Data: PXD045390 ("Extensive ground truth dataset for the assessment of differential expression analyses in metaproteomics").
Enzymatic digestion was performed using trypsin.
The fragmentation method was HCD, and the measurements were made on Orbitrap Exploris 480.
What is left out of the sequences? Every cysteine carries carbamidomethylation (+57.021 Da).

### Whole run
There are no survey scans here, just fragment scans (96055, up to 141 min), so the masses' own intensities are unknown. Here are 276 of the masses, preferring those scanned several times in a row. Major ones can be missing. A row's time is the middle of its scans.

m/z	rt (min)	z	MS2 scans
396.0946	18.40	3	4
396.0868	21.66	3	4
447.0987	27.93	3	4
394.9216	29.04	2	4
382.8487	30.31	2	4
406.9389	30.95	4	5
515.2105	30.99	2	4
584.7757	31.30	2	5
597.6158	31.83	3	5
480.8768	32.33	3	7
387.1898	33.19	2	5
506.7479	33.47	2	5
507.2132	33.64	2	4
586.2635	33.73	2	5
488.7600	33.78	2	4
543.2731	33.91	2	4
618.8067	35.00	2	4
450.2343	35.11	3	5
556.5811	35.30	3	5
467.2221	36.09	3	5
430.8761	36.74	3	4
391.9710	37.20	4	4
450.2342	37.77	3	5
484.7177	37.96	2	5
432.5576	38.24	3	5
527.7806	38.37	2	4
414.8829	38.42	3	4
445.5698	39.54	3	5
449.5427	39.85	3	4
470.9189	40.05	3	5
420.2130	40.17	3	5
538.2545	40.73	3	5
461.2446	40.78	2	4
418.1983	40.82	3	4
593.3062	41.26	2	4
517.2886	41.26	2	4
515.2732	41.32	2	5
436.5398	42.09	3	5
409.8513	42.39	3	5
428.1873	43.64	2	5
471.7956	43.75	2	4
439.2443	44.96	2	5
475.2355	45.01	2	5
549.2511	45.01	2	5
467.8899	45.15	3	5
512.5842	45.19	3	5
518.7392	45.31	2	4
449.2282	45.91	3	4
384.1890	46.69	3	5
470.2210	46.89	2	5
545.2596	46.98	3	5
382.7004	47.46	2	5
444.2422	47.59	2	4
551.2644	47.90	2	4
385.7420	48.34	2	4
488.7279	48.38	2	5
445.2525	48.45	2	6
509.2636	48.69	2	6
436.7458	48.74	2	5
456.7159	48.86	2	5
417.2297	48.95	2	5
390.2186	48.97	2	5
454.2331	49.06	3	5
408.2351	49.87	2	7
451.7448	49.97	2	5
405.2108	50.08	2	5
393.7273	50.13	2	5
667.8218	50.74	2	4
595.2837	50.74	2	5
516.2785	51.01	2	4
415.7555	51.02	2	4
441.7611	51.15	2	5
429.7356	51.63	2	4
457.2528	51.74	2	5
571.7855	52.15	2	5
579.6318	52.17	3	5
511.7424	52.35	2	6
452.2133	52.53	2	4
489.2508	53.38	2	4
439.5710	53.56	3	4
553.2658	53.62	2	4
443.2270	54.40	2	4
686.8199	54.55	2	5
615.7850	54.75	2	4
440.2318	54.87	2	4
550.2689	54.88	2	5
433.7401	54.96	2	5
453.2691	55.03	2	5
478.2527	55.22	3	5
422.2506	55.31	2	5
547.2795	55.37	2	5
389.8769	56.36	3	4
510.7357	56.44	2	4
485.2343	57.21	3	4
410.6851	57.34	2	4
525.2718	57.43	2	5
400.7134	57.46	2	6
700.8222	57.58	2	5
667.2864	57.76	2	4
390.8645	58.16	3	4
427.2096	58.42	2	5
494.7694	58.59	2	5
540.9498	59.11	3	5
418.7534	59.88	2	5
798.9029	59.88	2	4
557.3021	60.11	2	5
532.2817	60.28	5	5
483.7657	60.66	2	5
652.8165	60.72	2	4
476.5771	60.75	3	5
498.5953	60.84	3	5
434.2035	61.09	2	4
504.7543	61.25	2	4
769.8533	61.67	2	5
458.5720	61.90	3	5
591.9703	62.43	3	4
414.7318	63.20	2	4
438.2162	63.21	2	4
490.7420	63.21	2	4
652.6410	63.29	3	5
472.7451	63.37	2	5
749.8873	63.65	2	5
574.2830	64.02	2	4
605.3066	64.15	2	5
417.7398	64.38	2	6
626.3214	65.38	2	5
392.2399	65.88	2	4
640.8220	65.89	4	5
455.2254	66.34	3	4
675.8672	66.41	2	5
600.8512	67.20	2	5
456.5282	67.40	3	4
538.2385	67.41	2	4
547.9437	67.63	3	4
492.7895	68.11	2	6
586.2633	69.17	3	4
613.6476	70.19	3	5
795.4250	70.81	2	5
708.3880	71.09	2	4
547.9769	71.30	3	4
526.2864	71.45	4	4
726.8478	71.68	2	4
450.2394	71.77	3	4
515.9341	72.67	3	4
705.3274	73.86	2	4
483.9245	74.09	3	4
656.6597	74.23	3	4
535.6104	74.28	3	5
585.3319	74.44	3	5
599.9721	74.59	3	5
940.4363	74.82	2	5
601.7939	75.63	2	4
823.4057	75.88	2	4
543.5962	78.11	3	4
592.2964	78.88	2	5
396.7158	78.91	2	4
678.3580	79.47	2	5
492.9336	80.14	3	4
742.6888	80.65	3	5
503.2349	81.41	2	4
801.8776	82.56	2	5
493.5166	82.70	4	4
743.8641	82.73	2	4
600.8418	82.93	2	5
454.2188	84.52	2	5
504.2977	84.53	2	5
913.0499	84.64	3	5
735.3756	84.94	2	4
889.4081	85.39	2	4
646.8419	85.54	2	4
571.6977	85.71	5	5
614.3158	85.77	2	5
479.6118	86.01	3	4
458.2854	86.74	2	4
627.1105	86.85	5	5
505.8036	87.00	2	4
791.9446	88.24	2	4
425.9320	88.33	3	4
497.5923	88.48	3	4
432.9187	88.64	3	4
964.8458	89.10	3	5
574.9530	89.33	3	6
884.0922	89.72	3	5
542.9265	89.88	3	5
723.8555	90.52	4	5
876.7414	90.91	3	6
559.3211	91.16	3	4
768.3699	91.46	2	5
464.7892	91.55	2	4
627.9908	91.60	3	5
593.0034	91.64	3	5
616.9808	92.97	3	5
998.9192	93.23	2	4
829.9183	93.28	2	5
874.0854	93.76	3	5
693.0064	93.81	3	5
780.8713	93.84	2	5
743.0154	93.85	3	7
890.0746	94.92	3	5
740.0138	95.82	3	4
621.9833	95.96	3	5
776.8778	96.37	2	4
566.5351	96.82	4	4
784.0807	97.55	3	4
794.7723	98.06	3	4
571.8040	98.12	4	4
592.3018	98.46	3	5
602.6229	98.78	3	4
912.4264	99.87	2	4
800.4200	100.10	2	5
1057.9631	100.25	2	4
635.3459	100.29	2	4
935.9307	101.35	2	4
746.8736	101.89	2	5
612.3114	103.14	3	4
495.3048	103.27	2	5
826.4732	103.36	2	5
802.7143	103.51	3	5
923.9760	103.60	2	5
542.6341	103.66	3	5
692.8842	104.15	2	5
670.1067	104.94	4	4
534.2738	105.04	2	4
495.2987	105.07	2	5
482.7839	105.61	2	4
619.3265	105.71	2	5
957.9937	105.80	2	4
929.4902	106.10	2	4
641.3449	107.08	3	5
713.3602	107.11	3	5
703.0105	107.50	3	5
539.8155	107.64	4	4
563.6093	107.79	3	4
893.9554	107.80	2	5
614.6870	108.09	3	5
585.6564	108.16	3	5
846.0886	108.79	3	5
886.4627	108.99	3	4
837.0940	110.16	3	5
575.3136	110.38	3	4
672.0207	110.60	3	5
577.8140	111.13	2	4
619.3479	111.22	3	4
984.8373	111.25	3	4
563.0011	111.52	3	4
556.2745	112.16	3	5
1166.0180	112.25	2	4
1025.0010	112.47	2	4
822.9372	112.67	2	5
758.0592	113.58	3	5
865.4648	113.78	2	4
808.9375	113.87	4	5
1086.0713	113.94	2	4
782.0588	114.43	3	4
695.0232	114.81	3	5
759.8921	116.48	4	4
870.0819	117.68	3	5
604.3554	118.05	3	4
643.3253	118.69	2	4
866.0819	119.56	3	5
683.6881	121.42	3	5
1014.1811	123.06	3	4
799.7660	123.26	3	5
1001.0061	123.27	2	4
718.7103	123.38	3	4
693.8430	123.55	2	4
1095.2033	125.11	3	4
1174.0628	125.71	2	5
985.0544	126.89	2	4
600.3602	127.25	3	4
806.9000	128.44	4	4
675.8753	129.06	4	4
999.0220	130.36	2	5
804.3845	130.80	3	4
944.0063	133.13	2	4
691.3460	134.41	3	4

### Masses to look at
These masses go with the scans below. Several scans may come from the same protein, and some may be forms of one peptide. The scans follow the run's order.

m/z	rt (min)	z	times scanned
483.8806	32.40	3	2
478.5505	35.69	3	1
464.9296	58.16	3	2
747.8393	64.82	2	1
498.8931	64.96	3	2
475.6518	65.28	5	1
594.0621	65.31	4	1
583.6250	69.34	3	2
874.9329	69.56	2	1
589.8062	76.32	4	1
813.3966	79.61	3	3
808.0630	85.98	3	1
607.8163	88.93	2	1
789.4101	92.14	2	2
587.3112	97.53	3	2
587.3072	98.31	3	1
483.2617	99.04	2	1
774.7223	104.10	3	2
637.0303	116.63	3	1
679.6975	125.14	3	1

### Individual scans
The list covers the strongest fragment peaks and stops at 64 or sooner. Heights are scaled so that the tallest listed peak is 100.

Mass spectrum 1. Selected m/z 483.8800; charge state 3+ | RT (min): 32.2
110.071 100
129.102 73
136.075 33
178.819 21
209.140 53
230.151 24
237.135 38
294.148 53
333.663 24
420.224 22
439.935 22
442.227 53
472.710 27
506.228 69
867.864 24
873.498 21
Explained peaks:
294.148: y2 +M(ox)K
506.228: y4 +PD
237.135: b2 +HV
333.663: b6^2
472.710: b8^2 +YD
129.102: y1-H2O
230.151: y2-CH4SO
442.227: y4-CH4SO
209.140: a2
110.071: imm H
136.075: imm Y
Likeliest peptide: HVEGKDYDPDM(ox)K
Confidence in the match: fairly confident
Protein: DUF1737 domain-containing protein (RL4701, Q1MA56, Rhizobium johnstonii)

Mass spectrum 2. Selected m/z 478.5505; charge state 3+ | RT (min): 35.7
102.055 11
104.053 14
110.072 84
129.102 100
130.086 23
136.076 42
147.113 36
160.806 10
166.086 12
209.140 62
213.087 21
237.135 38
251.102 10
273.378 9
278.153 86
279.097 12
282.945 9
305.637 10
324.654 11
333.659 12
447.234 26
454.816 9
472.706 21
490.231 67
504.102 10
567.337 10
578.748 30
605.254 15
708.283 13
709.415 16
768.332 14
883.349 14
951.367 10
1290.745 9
Compared with scan 1, the neutral mass is about 15.99 Da lighter. Recurring here: scan 1's b2, b6^2 and b8^2. Moved by the same mass: that scan's y2 to 278.153, y4 to 490.231.
Explained peaks:
147.113: y1 +K
278.153: y2 +M
490.231: y4 +PD
605.254: y5 +D
768.332: y6 +Y
883.349: y7 +D
237.135: b2 +HV
333.659: b6^2
472.706: b8^2 +YD
578.748: b10^2 +PD
129.102: y1-H2O
130.086: y1-NH3
324.654: b6-H2O^2
209.140: a2
213.087: internal-DP
251.102: internal-DY-CO
279.097: internal-DY
102.055: imm E
104.053: imm M
110.072: imm H
136.076: imm Y
Likeliest peptide: HVEGKDYDPDMK
Confidence in the match: confident
Protein: DUF1737 domain-containing protein (RL4701, Q1MA56, Rhizobium johnstonii)

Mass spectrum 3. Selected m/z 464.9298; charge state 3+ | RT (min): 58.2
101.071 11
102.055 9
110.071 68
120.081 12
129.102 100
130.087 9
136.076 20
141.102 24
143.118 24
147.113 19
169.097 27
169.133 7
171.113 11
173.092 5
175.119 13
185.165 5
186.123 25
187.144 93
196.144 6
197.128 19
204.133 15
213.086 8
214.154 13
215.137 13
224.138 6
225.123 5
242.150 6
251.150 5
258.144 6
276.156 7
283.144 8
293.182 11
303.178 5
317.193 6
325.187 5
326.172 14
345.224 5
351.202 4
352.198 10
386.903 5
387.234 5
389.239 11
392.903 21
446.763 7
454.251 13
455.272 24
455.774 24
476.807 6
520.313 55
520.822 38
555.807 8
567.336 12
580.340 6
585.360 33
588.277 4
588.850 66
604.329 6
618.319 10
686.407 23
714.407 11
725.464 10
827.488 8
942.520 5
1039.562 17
Explained peaks:
175.119: y1 +R
317.193: y3 +AA
454.251: y4 +H
567.336: y5 +L
714.407: y6 +F
827.488: y7 +L
942.520: y8 +D
1039.562: y9 +P
555.807: y10^2 +A
604.329: y11^2 +P
186.123: b2 +GK
169.097: b2-NH3
326.172: internal-PDL
110.071: imm H
120.081: imm F
Likeliest peptide: GKPAPDLFLHAAR
Confidence in the match: confident
Protein: Hydrolase family protein (RL4213, Q1MBI1, Rhizobium johnstonii)

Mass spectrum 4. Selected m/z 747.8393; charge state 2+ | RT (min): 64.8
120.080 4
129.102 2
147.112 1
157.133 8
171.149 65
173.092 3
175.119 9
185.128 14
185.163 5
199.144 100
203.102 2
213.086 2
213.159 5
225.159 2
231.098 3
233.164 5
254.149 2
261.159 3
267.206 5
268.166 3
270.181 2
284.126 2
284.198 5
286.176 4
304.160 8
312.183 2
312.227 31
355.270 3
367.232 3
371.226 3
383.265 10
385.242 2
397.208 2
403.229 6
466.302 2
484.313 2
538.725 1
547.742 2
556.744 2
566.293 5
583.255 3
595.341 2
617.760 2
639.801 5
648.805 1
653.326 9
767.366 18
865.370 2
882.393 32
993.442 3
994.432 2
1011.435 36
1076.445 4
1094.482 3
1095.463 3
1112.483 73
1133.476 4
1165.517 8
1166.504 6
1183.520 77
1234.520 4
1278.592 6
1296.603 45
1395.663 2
Explained peaks:
147.112: y1 +K
1076.445: y9
538.725: y9^2
1234.520: y11 +TG
617.760: y11^2
261.159: b2 +FL
129.102: y1-H2O
233.164: a2
120.080: imm F
Likeliest peptide: FLTGPDDASFCHK
Confidence in the match: fairly confident
Protein: DUF1737 domain-containing protein (RL4701, Q1MA56, Rhizobium johnstonii)
Probable second peptide in the scan: VVIATEDNSYVER/2 at m/z 747.87, with y1 175.119, b2 199.144, y2 304.160, b3 312.227, b4 383.265, y3 403.229, b5 484.313, y4 566.293, y5 653.326, y6 767.366, y7 882.393, y8 1011.435, y9 1112.483, y10 1183.520, y11 1296.603, y12 1395.663

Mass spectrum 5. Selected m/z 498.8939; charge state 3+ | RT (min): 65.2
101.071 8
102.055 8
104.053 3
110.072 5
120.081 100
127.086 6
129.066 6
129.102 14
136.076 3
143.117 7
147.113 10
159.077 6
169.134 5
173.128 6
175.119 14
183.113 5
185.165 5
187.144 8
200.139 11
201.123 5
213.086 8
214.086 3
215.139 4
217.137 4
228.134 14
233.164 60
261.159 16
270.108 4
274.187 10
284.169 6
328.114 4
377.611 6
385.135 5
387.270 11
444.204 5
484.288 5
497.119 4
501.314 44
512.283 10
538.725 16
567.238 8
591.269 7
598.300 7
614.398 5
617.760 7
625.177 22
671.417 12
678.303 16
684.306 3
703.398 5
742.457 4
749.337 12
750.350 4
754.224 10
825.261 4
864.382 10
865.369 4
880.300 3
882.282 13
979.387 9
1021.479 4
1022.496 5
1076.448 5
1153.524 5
Same neutral mass as scan 4, in a different charge state and at about the same time. The peaks in common include scan 4's b2, y1, y9, y9^2 and y11^2.
Explained peaks:
147.113: y1 +K
284.169: y2 +H
444.204: y3 +C
591.269: y4 +F
678.303: y5 +S
749.337: y6 +A
979.387: y8 +DD
1076.448: y9 +P
538.725: y9^2
567.238: y10^2 +G
617.760: y11^2 +T
261.159: b2 +FL
129.102: y1-H2O
233.164: a2
159.077: internal-TG
187.144: internal-LT-CO
213.086: internal-PD
215.139: internal-LT
270.108: internal-GPD
328.114: internal-PDD
385.135: internal-GPDD
110.072: imm H
120.081: imm F
Likeliest peptide: FLTGPDDASFCHK
Confidence in the match: confident
Protein: DUF1737 domain-containing protein (RL4701, Q1MA56, Rhizobium johnstonii)

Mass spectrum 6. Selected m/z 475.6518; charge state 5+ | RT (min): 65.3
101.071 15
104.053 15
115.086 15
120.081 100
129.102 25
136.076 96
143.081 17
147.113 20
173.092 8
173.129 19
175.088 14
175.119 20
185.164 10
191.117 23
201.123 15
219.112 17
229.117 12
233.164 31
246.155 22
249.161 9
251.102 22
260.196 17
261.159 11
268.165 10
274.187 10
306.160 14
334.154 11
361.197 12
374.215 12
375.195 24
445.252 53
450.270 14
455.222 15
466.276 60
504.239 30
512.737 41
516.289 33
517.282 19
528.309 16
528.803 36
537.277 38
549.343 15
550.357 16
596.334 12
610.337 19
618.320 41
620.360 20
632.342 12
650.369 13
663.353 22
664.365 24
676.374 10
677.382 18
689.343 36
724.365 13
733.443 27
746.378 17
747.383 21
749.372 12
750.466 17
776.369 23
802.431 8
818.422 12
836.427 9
Explained peaks:
175.119: y1 +R
246.155: y2 +A
375.195: y3 +E
504.239: y4 +E
632.342: y5 +K
746.378: y6 +N
455.222: y7^2 +Y
512.737: y8^2 +D
528.309: b9-H2O^2
528.803: b9-NH3^2
610.337: b10-NH3^2
101.071: a1
136.076: imm Y
747.383: y6 iso1
Likeliest peptide: QLTIHRPLNYIDYNKEEAR at M+1
Confidence in the match: fairly confident
Protein: WbpG protein (wbpG, Q7WYR3, Rhizobium johnstonii)

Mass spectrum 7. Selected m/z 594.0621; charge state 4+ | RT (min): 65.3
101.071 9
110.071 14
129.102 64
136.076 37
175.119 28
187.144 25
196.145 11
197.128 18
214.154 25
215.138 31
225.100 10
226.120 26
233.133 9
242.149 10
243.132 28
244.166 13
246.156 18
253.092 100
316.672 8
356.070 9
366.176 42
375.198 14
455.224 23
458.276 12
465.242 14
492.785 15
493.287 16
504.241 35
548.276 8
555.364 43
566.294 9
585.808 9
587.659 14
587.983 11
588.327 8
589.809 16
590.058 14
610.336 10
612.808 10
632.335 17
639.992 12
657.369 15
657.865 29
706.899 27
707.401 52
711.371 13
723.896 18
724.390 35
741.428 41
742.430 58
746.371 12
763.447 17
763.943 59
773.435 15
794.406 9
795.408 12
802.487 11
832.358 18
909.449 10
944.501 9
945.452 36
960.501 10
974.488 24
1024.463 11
Explained peaks:
175.119: y1 +R
246.156: y2 +A
375.198: y3 +E
504.241: y4 +E
632.335: y5 +K
316.672: y5^2
746.371: y6 +N
909.449: y7 +Y
455.224: y7^2
1024.463: y8 +D
639.992: y15^3
711.371: y17^3 +TI
242.149: b2 +QL
610.336: b10-NH3^2
723.896: b12-H2O^2
724.390: b12-NH3^2
101.071: a1
214.154: a2
589.809: precursor-NH3^4
110.071: imm H
136.076: imm Y
590.058: precursor-NH3^4 iso1
Likeliest peptide: QLTIHRPLNYIDYNKEEAR
Confidence in the match: confident
Protein: WbpG protein (wbpG, Q7WYR3, Rhizobium johnstonii)
Probable second peptide in the scan: DHIVTLDNKGEPALVR/3 at m/z 592.99, with b2 253.092, b3 366.176, b4 465.242, y5 555.364, b5 566.294, y7 741.428, b7 794.406

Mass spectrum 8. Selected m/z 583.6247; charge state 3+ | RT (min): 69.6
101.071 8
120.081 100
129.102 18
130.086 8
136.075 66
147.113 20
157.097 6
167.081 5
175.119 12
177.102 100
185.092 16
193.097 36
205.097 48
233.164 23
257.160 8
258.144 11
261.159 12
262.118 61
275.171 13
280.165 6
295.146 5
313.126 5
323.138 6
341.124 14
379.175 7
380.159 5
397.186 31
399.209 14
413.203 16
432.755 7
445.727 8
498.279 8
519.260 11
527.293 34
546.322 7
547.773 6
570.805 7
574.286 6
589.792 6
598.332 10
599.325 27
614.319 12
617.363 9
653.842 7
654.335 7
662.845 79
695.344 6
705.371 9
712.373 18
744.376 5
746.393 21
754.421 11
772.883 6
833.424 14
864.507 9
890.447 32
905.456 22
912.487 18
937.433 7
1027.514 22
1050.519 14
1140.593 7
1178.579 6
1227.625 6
Explained peaks:
147.113: y1 +K
275.171: y2 +Q
546.322: y5 +SAI
617.363: y6 +A
754.421: y7 +H
912.487: y9 +GT
1027.514: y10 +D
1140.593: y11 +I
570.805: y11^2
1227.625: y12 +S
614.319: y12^2
662.845: y13^2 +P
744.376: y14^2 +Y
772.883: y15^2 +G
205.097: b2 +GF
262.118: b3 +G
129.102: y1-H2O
130.086: y1-NH3
257.160: y2-H2O
258.144: y2-NH3
653.842: y13-H2O^2
654.335: y13-NH3^2
177.102: a2
157.097: internal-PS-CO
167.081: internal-PS-H2O
185.092: internal-PS
413.203: internal-PSID
101.071: imm Q
120.081: imm F
136.075: imm Y
Likeliest peptide: GFGYPSIDGTHASAIQK
Confidence in the match: confident
Protein: WbpG protein (wbpG, Q7WYR3, Rhizobium johnstonii)

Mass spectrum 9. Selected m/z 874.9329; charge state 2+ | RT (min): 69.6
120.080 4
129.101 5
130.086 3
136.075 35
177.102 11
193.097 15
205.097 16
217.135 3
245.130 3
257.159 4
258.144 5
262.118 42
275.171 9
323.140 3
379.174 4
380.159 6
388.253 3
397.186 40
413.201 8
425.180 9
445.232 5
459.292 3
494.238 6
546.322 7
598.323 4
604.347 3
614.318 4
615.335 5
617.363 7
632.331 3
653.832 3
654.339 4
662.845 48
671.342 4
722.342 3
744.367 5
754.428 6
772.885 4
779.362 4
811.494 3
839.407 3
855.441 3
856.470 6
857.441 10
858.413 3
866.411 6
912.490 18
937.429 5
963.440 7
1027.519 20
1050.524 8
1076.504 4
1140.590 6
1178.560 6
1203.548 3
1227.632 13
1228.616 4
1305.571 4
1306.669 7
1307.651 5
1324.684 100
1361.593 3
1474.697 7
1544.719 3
Same neutral mass as scan 8, at another charge and at about the same time. Recurring here: that scan's y9, y10, y11, y12, y12^2, y13^2, y14^2 and y15^2.
Explained peaks:
275.171: y2 +QK
388.253: y3 +I
459.292: y4 +A
546.322: y5 +S
617.363: y6 +A
754.428: y7 +H
912.490: y9 +GT
1027.519: y10 +D
1140.590: y11 +I
1227.632: y12 +S
614.318: y12^2
1324.684: y13 +P
662.845: y13^2
744.367: y14^2 +Y
772.885: y15^2 +G
205.097: b2 +GF
262.118: b3 +G
425.180: b4 +Y
722.342: b7 +PSI
1203.548: b12
1361.593: b14 +SA
1474.697: b15 +I
129.101: y1-H2O
130.086: y1-NH3
257.159: y2-H2O
258.144: y2-NH3
1306.669: y13-H2O
1307.651: y13-NH3
653.832: y13-H2O^2
654.339: y13-NH3^2
177.102: a2
397.186: a4
866.411: precursor-NH3^2
413.201: internal-PSID
120.080: imm F
136.075: imm Y
Likeliest peptide: GFGYPSIDGTHASAIQK
Confidence in the match: confident
Protein: WbpG protein (wbpG, Q7WYR3, Rhizobium johnstonii)

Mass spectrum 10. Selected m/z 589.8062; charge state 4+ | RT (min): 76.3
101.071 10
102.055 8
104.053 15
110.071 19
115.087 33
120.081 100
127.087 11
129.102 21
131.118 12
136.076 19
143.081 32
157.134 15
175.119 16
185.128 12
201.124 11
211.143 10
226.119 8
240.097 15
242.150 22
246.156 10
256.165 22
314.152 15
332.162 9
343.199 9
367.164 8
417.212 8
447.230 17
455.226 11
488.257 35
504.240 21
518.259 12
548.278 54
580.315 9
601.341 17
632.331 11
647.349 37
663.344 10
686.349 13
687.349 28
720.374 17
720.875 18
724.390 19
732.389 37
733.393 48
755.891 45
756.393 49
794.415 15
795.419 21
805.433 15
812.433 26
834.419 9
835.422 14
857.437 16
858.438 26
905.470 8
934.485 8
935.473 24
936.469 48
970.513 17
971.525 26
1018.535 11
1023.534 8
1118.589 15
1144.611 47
Compared with scan 7, this peptide measures about 17.02 Da lighter. The peaks in common include scan 7's y1, y2, y4, y5 and y7^2.
Explained peaks:
175.119: y1 +R
246.156: y2 +A
504.240: y4 +EE
632.331: y5 +K
455.226: y7^2 +YN
724.390: b12^2
812.433: b7-NH3
101.071: imm Q
102.055: imm E
110.071: imm H
136.076: imm Y
Likeliest peptide: (pyro)-QLTIHRPLNYIDYNKEEAR
Confidence in the match: fairly confident
Protein: WbpG protein (wbpG, Q7WYR3, Rhizobium johnstonii)
Probable second peptide in the scan: KTQLVGDDLFVTNSAR/3 at m/z 588.65, with y4 447.230, y5 548.278, y6 647.349, y7 794.415, b8 857.437, b9 970.513

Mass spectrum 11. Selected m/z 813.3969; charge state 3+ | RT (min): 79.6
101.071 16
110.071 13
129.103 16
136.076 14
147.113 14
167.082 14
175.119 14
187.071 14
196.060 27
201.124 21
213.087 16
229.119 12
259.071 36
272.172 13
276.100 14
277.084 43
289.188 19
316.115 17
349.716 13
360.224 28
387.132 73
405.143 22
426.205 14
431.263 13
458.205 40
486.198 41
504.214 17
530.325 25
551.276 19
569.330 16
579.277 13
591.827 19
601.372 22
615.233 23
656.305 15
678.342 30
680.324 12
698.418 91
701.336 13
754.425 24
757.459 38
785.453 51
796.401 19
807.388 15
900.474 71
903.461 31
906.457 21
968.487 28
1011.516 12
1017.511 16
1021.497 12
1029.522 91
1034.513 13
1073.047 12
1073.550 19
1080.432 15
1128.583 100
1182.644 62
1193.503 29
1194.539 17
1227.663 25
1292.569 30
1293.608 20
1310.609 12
Explained peaks:
147.113: y1 +K
289.188: y3 +AA
360.224: y4 +A
530.325: y6 +GI
601.372: y7 +A
698.418: y8 +P
349.716: y8^2
785.453: y9 +S
900.474: y10 +D
1029.522: y11 +E
1128.583: y12 +V
1227.663: y13 +V
903.461: y18^2
1017.511: y20^2 +VE
277.084: b2 +EM(ox)
405.143: b3 +Q
504.214: b4 +V
1310.609: b11
129.103: y1-H2O
201.124: y2-NH3
1011.516: y11-H2O
1073.047: y21-NH3^2
213.087: b2-CH4SO
259.071: b2-H2O
387.132: b3-H2O
486.198: b4-H2O
615.233: b5-H2O
1080.432: b9-H2O
1193.503: b10-H2O
1292.569: b11-H2O
807.388: precursor-H2O^3
229.119: internal-VE
276.100: internal-M(ox)Q
678.342: internal-PAHCLV
101.071: imm Q
110.071: imm H
1073.550: y21-NH3^2 iso1
Likeliest peptide: EM(ox)QVEPAHCLVVEDSPAGIAAAK
Confidence in the match: tentative
Competing matches: EM(ox)QVEPAHCIVVEDSPAGIAAAK, tentative
Leucine and isoleucine cannot be told apart here.
Protein: Hydrolase family protein (RL4213, Q1MBI1, Rhizobium johnstonii)

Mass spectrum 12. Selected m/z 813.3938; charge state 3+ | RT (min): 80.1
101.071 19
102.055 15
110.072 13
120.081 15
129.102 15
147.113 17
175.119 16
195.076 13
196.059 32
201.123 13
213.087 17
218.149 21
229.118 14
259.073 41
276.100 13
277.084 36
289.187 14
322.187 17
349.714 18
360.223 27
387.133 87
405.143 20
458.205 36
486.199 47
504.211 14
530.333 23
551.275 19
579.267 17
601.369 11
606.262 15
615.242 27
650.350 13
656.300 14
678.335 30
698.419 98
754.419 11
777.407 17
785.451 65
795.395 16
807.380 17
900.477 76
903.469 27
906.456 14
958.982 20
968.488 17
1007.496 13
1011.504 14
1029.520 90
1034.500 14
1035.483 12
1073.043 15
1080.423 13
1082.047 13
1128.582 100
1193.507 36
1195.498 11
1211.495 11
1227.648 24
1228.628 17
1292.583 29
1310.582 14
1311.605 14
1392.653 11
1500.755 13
Explained peaks:
147.113: y1 +K
218.149: y2 +A
289.187: y3 +A
360.223: y4 +A
530.333: y6 +GI
601.369: y7 +A
698.419: y8 +P
349.714: y8^2
785.451: y9 +S
900.477: y10 +D
1029.520: y11 +E
1128.582: y12 +V
1227.648: y13 +V
1500.755: y15 +CL
903.469: y18^2 +PAH
277.084: b2 +EM(ox)
405.143: b3 +Q
504.211: b4 +V
606.262: b10^2
1310.582: b11 +V
129.102: y1-H2O
201.123: y2-NH3
1011.504: y11-H2O
958.982: y19-H2O^2
1073.043: y21-NH3^2
213.087: b2-CH4SO
259.073: b2-H2O
387.133: b3-H2O
486.199: b4-H2O
615.242: b5-H2O
1080.423: b9-H2O
1193.507: b10-H2O
1292.583: b11-H2O
102.055: a1
229.118: internal-VE
276.100: internal-M(ox)Q
579.267: internal-PAHCL
678.335: internal-PAHCLV
101.071: imm Q
110.072: imm H
Likeliest peptide: EM(ox)QVEPAHCLVVEDSPAGIAAAK
Confidence in the match: tentative
Competing matches: EM(ox)QVEPAHCIVVEDSPAGIAAAK, tentative
Leucine and isoleucine cannot be told apart here.
Protein: Hydrolase family protein (RL4213, Q1MBI1, Rhizobium johnstonii)

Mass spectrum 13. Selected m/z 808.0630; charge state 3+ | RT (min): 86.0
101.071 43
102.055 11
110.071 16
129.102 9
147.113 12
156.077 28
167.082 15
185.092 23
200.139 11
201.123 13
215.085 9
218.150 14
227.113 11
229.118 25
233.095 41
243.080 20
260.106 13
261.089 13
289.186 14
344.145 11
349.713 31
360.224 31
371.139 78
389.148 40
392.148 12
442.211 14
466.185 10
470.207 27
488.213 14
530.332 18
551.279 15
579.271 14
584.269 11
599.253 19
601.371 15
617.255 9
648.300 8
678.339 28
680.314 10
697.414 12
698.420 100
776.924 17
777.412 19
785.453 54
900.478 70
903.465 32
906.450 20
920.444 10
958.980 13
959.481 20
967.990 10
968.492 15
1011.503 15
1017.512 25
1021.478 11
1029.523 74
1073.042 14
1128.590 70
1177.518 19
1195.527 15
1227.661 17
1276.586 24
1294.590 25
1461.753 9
Explained peaks:
147.113: y1 +K
218.150: y2 +A
289.186: y3 +A
360.224: y4 +A
530.332: y6 +GI
601.371: y7 +A
698.420: y8 +P
349.713: y8^2
785.453: y9 +S
900.478: y10 +D
1029.523: y11 +E
1128.590: y12 +V
1227.661: y13 +V
903.465: y18^2
967.990: y19^2 +E
1017.512: y20^2 +V
261.089: b2 +EM
389.148: b3 +Q
488.213: b4 +V
617.255: b5 +E
1195.527: b10
1294.590: b11 +V
129.102: y1-H2O
200.139: y2-H2O
201.123: y2-NH3
1011.503: y11-H2O
958.980: y19-H2O^2
959.481: y19-NH3^2
1073.042: y21-NH3^2
243.080: b2-H2O
371.139: b3-H2O
470.207: b4-H2O
599.253: b5-H2O
1177.518: b10-H2O
1276.586: b11-H2O
102.055: a1
233.095: a2
167.082: internal-SP-H2O
185.092: internal-SP
229.118: internal-VE
260.106: internal-MQ
344.145: internal-VED
466.185: internal-PAHC
579.271: internal-PAHCL
678.339: internal-PAHCLV
101.071: imm Q
110.071: imm H
968.492: y19^2 iso1
Likeliest peptide: EMQVEPAHCLVVEDSPAGIAAAK
Confidence in the match: tentative
Competing matches: EMQVEPAHCIVVEDSPAGIAAAK, tentative
Leucine and isoleucine cannot be told apart here.
Protein: Hydrolase family protein (RL4213, Q1MBI1, Rhizobium johnstonii)

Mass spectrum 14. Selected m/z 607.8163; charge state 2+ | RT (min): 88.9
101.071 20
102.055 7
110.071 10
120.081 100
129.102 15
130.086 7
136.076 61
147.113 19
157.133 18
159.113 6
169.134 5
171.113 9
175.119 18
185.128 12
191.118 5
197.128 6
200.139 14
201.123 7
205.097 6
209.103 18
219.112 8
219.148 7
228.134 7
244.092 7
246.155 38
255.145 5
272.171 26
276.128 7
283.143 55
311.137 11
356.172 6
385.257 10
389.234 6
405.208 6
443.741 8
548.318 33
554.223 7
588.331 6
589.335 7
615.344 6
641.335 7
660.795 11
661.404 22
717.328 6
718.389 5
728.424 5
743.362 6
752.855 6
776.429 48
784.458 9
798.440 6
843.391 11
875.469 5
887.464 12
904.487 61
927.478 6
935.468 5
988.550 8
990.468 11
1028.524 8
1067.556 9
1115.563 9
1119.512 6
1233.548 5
Explained peaks:
175.119: y1 +R
272.171: y2 +P
385.257: y3 +L
548.318: y4 +Y
661.404: y5 +I
776.429: y6 +D
904.487: y7 +Q
1067.556: y8 +Y
311.137: b2 +FY
554.223: b4 +QD
255.145: y2-NH3
887.464: y7-NH3
443.741: y7-H2O^2
283.143: a2
244.092: internal-QD
101.071: imm Q
120.081: imm F
136.076: imm Y
Likeliest peptide: FYQDIYLPR
Confidence in the match: confident
Protein: WbpG protein (wbpG, Q7WYR3, Rhizobium johnstonii)
Probable second peptide in the scan: IGFALSNEFSDHVTER/3 at m/z 607.97, with b2 171.113, y3 405.208, b6 589.335, y5 641.335, y7 843.391, y8 990.468, y9 1119.512, y10 1233.548

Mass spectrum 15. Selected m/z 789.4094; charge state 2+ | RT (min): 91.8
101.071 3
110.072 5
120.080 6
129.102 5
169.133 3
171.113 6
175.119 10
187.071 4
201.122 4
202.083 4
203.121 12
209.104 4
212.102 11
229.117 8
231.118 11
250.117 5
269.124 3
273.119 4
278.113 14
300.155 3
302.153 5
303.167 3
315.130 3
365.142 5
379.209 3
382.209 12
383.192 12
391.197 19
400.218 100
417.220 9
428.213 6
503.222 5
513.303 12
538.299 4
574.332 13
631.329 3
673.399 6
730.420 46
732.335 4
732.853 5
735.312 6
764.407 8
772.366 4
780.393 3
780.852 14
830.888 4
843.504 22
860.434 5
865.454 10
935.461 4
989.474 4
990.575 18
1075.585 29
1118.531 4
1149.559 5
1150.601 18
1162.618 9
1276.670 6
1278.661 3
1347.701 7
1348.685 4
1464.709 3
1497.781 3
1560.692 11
Explained peaks:
175.119: y1 +R
574.332: y5
673.399: y6 +V
730.420: y7 +G
843.504: y8 +I
990.575: y9 +F
1150.601: y10 +C
1278.661: y11 +Q
171.113: b2 +IG
300.155: b3 +E
428.213: b4 +Q
735.312: b6 +CF
1118.531: b10
400.218: a4
315.130: internal-GEQ
101.071: imm Q
120.080: imm F
Likeliest peptide: IGEQCFIGVNATLR
Confidence in the match: confident
Protein: Hexapeptide repeat transferase (RL0799, Q1ML61, Rhizobium johnstonii)

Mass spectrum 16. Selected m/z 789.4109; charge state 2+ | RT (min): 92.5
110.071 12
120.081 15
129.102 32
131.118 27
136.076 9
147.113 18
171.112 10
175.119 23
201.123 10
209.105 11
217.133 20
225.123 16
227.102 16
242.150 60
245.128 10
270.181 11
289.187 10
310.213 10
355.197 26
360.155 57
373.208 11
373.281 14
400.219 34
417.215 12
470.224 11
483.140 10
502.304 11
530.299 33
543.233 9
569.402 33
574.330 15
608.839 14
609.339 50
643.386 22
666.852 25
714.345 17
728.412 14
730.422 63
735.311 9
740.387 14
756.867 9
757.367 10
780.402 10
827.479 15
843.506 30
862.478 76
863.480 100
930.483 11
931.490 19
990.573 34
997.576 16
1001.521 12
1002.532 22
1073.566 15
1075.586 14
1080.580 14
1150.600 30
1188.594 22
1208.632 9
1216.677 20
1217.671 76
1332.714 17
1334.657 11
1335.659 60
Same precursor as scan 15. Recurring here: scan 15's b2, b6, y1, y5, y7, y8, y9 and y10.
Explained peaks:
175.119: y1 +R
574.330: y5
730.422: y7 +GV
843.506: y8 +I
990.573: y9 +F
1150.600: y10 +C
171.112: b2 +IG
735.311: b6
780.402: precursor-H2O^2
120.081: imm F
Likeliest peptide: IGEQCFIGVNATLR
Confidence in the match: confident
Protein: Hexapeptide repeat transferase (RL0799, Q1ML61, Rhizobium johnstonii)

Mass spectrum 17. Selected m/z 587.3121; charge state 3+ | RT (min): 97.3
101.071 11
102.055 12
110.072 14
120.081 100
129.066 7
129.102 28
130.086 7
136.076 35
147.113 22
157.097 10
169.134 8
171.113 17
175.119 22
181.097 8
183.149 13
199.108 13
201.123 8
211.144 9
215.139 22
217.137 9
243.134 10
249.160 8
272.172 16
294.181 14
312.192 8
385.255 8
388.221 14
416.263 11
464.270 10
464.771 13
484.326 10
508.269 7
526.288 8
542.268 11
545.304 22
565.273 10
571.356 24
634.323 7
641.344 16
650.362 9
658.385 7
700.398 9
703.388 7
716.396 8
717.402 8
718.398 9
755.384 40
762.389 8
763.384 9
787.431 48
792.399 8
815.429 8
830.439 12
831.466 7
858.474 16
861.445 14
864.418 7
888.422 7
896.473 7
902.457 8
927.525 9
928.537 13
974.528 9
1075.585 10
Explained peaks:
175.119: y1 +R
272.172: y2 +P
385.255: y3 +I
484.326: y4 +V
571.356: y5 +S
700.398: y6 +E
787.431: y7 +S
858.474: y8 +A
243.134: b4^2
542.268: b5 +G
641.344: b6 +V
755.384: b7 +N
902.457: b8 +F
102.055: imm E
110.072: imm H
120.081: imm F
Likeliest peptide: HFLSGVNFASESVIPR
Confidence in the match: confident
Protein: WbpG protein (wbpG, Q7WYR3, Rhizobium johnstonii)
Probable second peptide in the scan: EITTVVADTGDIEAVAR/3 at m/z 587.30, with y4 416.263, y5 545.304, y6 658.385, y8 830.439

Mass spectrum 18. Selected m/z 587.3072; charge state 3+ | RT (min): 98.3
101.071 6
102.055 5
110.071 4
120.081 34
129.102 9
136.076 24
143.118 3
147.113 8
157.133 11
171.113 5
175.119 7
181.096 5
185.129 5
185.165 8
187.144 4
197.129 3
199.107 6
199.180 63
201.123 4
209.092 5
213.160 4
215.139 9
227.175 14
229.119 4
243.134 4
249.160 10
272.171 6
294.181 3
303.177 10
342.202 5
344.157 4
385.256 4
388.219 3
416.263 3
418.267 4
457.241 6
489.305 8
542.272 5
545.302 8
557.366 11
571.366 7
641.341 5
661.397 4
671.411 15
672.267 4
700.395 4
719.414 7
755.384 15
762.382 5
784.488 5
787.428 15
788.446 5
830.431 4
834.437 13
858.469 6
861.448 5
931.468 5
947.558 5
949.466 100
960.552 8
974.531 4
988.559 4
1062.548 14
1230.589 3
The same precursor as scan 17. The peaks in common include that scan's b6, b7, y1, y2, y3, y6, y7 and y8.
Explained peaks:
175.119: y1 +R
272.171: y2 +P
385.256: y3 +I
700.395: y6 +ESV
787.428: y7 +S
858.469: y8 +A
542.272: b5
641.341: b6 +V
755.384: b7 +N
102.055: imm E
110.071: imm H
120.081: imm F
Likeliest peptide: HFLSGVNFASESVIPR
Confidence in the match: confident
Protein: WbpG protein (wbpG, Q7WYR3, Rhizobium johnstonii)

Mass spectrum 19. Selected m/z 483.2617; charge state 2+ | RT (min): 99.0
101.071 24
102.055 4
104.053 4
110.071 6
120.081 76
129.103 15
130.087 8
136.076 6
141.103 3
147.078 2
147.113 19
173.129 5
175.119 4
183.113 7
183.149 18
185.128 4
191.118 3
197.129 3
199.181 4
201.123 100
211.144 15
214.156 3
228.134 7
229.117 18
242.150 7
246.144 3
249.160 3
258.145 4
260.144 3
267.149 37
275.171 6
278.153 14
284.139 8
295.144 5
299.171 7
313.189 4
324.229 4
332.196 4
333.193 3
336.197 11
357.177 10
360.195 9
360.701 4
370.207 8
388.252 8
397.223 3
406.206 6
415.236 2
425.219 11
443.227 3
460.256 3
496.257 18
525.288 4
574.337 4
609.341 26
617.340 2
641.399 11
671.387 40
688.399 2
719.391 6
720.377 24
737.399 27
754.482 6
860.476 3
Explained peaks:
147.113: y1 +K
278.153: y2 +M
425.219: y3 +F
496.257: y4 +A
609.341: y5 +I
737.399: y6 +Q
229.117: b2 +DL
357.177: b3 +Q
129.103: y1-H2O
130.087: y1-NH3
260.144: y2-H2O
720.377: y6-NH3
201.123: a2
185.128: internal-IA
214.156: internal-LQ-CO
242.150: internal-LQ
332.196: internal-IAF
460.256: internal-QIAF
101.071: imm Q
104.053: imm M
120.081: imm F
Likeliest peptide: DLQIAFMK
Confidence in the match: confident
Protein: WbpG protein (wbpG, Q7WYR3, Rhizobium johnstonii)

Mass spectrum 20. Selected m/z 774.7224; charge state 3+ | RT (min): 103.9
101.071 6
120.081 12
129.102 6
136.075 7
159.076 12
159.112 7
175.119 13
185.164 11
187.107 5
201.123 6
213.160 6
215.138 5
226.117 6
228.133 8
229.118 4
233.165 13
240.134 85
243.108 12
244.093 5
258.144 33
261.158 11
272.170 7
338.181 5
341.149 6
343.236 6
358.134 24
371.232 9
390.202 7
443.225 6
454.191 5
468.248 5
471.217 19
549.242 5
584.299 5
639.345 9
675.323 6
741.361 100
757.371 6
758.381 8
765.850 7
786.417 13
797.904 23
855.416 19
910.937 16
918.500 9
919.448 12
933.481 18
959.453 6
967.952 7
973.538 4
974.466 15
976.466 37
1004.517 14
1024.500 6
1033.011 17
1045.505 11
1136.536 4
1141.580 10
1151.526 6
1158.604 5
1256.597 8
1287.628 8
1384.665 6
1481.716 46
Explained peaks:
175.119: y1 +R
338.181: y2 +Y
639.345: y5 +STL
786.417: y6 +F
933.481: y7 +F
1004.517: y8 +A
1141.580: y9 +H
1256.597: y10 +D
1384.665: y11 +Q
1481.716: y12 +P
741.361: y12^2
797.904: y13^2 +I
855.416: y14^2 +D
919.448: y15^2 +Q
976.466: y16^2 +N
1033.011: y17^2 +L
159.076: b2 +AS
258.144: b3 +V
371.232: b4 +L
910.937: y15-NH3^2
967.952: y16-NH3^2
1024.500: y17-NH3^2
240.134: b3-H2O
468.248: b5-NH3
343.236: a4
159.112: internal-SV-CO
185.164: internal-VL-CO
187.107: internal-SV
201.123: internal-DI-CO
213.160: internal-VL
215.138: internal-TL
226.117: internal-PQ
228.133: internal-LN
229.118: internal-DI
243.108: internal-NQ
244.093: internal-QD
358.134: internal-NQD
471.217: internal-LNQD
549.242: internal-PQDHA
101.071: imm Q
120.081: imm F
136.075: imm Y
Likeliest peptide: ASVLNQDIPQDHAFFSTLYR
Confidence in the match: confident
Protein: WbpG protein (wbpG, Q7WYR3, Rhizobium johnstonii)

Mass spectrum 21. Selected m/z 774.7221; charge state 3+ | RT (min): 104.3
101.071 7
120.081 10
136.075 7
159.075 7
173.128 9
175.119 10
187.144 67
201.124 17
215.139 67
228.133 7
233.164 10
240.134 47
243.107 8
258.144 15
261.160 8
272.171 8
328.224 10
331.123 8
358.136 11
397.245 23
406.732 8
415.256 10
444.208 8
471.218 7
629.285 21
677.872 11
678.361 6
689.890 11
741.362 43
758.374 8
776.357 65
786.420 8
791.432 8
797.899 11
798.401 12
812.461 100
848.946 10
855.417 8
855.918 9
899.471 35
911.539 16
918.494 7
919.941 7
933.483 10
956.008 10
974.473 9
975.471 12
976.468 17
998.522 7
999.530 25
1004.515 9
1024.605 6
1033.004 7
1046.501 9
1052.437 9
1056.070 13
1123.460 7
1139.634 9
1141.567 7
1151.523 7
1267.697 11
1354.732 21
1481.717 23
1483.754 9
Same precursor as scan 20 and at about the same time. Recurring here: scan 20's y8, y9, y12, y12^2, y13^2, y14^2, y16^2 and y17^2.
Explained peaks:
175.119: y1 +R
786.420: y6
933.483: y7 +F
1004.515: y8 +A
1141.567: y9 +H
1481.717: y12 +PQD
741.362: y12^2
797.899: y13^2 +I
855.417: y14^2 +D
976.468: y16^2 +NQ
1033.004: y17^2 +L
159.075: b2 +AS
258.144: b3 +V
240.134: b3-H2O
358.136: internal-NQD
471.218: internal-LNQD
101.071: imm Q
120.081: imm F
136.075: imm Y
798.401: y13^2 iso1
855.918: y14^2 iso1
Likeliest peptide: ASVLNQDIPQDHAFFSTLYR
Confidence in the match: confident
Protein: WbpG protein (wbpG, Q7WYR3, Rhizobium johnstonii)

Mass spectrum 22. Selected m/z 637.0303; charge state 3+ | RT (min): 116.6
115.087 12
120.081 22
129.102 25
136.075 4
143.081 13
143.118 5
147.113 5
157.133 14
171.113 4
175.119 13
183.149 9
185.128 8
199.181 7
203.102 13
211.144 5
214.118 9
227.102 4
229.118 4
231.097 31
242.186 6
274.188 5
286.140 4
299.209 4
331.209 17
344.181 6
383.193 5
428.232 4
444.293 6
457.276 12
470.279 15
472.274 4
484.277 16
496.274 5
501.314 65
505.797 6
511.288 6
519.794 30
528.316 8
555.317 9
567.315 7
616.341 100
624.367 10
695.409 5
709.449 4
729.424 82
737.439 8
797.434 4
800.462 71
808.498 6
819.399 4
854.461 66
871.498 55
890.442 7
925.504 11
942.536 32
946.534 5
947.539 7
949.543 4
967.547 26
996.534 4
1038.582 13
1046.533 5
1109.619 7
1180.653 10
Explained peaks:
175.119: y1 +R
274.188: y2 +V
331.209: y3 +G
444.293: y4 +L
501.314: y5 +G
616.341: y6 +D
729.424: y7 +I
800.462: y8 +A
871.498: y9 +A
942.536: y10 +A
528.316: y11^2 +I
231.097: b2 +TE
344.181: b3 +L
472.274: b4 +K
797.434: b7 +PID
854.461: b8 +G
967.547: b9 +I
484.277: b9^2
1038.582: b10 +A
519.794: b10^2
1109.619: b11 +A
555.317: b11^2
1180.653: b12 +A
925.504: y10-NH3
949.543: b9-H2O
203.102: a2
115.087: internal-AA-CO
143.081: internal-AA
143.118: internal-GI-CO
157.133: internal-IA-CO
171.113: internal-GI
183.149: internal-PI-CO
185.128: internal-IA
211.144: internal-PI
214.118: internal-AAA
229.118: internal-ID
242.186: internal-LK
286.140: internal-IDG
383.193: internal-PIDG
496.274: internal-PIDGI
567.315: internal-PIDGIA
Likeliest peptide: TELKPIDGIAAAIDGLGVR
Confidence in the match: confident
Protein: Hydrolase family protein (RL4213, Q1MBI1, Rhizobium johnstonii)

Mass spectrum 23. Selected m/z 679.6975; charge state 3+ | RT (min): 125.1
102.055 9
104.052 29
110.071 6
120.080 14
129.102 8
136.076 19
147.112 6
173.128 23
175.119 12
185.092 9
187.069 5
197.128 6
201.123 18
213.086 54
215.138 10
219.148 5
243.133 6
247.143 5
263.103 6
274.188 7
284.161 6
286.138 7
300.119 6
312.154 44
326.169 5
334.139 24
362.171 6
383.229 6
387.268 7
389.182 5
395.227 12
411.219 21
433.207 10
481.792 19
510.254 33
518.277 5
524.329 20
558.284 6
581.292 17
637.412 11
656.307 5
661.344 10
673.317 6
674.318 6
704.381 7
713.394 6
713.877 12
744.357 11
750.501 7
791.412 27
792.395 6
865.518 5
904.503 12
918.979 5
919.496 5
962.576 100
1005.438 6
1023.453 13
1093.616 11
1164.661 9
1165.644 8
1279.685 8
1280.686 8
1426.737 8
Explained peaks:
175.119: y1 +R
274.188: y2 +V
387.268: y3 +L
524.329: y4 +H
637.412: y5 +I
750.501: y6 +L
865.518: y7 +D
962.576: y8 +P
481.792: y8^2
1093.616: y9 +M
1164.661: y10 +A
1279.685: y11 +D
1426.737: y12 +F
713.877: y12^2
918.979: y16^2
201.123: b2 +LS
173.128: a2
300.119: internal-SPD
312.154: internal-PDV
326.169: internal-PDL
334.139: internal-FDA
362.171: internal-VFD
433.207: internal-VFDA
673.317: internal-PDVVFD
104.052: imm M
110.071: imm H
120.080: imm F
1280.686: y11 iso1
Likeliest peptide: LSPDVVFDAMPDLIHLVR
Confidence in the match: confident
Protein: Hydrolase family protein (RL4213, Q1MBI1, Rhizobium johnstonii)
Probable second peptide in the scan: QMIAETYADLLSSVIEEK/3 at m/z 680.67, with y1 147.112, y4 518.277, b6 674.318, y6 704.381, y7 791.412, y8 904.503

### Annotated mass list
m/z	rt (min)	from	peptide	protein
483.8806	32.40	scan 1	HVEGKDYDPDM(ox)K	DUF1737 domain-containing protein (Q1MA56)
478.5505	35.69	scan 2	HVEGKDYDPDMK	DUF1737 domain-containing protein (Q1MA56)
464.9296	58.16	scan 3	GKPAPDLFLHAAR	Hydrolase family protein (Q1MBI1)
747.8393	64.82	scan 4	FLTGPDDASFCHK	DUF1737 domain-containing protein (Q1MA56)
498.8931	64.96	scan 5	FLTGPDDASFCHK	DUF1737 domain-containing protein (Q1MA56)
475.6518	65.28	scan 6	QLTIHRPLNYIDYNKEEAR at M+1	wbpG
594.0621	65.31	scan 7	QLTIHRPLNYIDYNKEEAR	wbpG
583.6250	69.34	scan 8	GFGYPSIDGTHASAIQK	wbpG
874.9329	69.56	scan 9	GFGYPSIDGTHASAIQK	wbpG
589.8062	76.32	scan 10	(pyro)-QLTIHRPLNYIDYNKEEAR	wbpG
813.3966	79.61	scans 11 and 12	EM(ox)QVEPAHCLVVEDSPAGIAAAK (I or L uncertain)	Hydrolase family protein (Q1MBI1)
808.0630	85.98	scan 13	EMQVEPAHCLVVEDSPAGIAAAK (I or L uncertain)	Hydrolase family protein (Q1MBI1)
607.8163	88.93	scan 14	FYQDIYLPR	wbpG
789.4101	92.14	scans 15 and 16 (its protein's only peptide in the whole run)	IGEQCFIGVNATLR	Hexapeptide repeat transferase (Q1ML61) (rests on one peptide)
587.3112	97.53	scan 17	HFLSGVNFASESVIPR	wbpG
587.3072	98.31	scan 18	HFLSGVNFASESVIPR	wbpG
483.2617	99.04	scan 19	DLQIAFMK	wbpG
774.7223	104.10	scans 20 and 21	ASVLNQDIPQDHAFFSTLYR	wbpG
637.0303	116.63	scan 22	TELKPIDGIAAAIDGLGVR	Hydrolase family protein (Q1MBI1)
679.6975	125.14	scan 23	LSPDVVFDAMPDLIHLVR	Hydrolase family protein (Q1MBI1)

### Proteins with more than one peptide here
- Scans 1, 2, 4 and 5: 2 peptides of DUF1737 domain-containing protein (RL4701, Q1MA56, Rhizobium johnstonii). These scans cover residues 6-18 and 53-64 of its 68 residues.
- Scans 3, 11, 12, 13, 22 and 23: 4 peptides of Hydrolase family protein (RL4213, Q1MBI1, Rhizobium johnstonii). These scans cover residues 86-104, 141-176 and 203-220 of its 229 residues.
- Scans 6, 7, 8, 9, 10, 14, 17, 18, 19, 20 and 21: 6 peptides of WbpG protein (wbpG, Q7WYR3, Rhizobium johnstonii). These scans cover residues 136-163, 172-204, 231-249 and 273-281 of its 386 residues.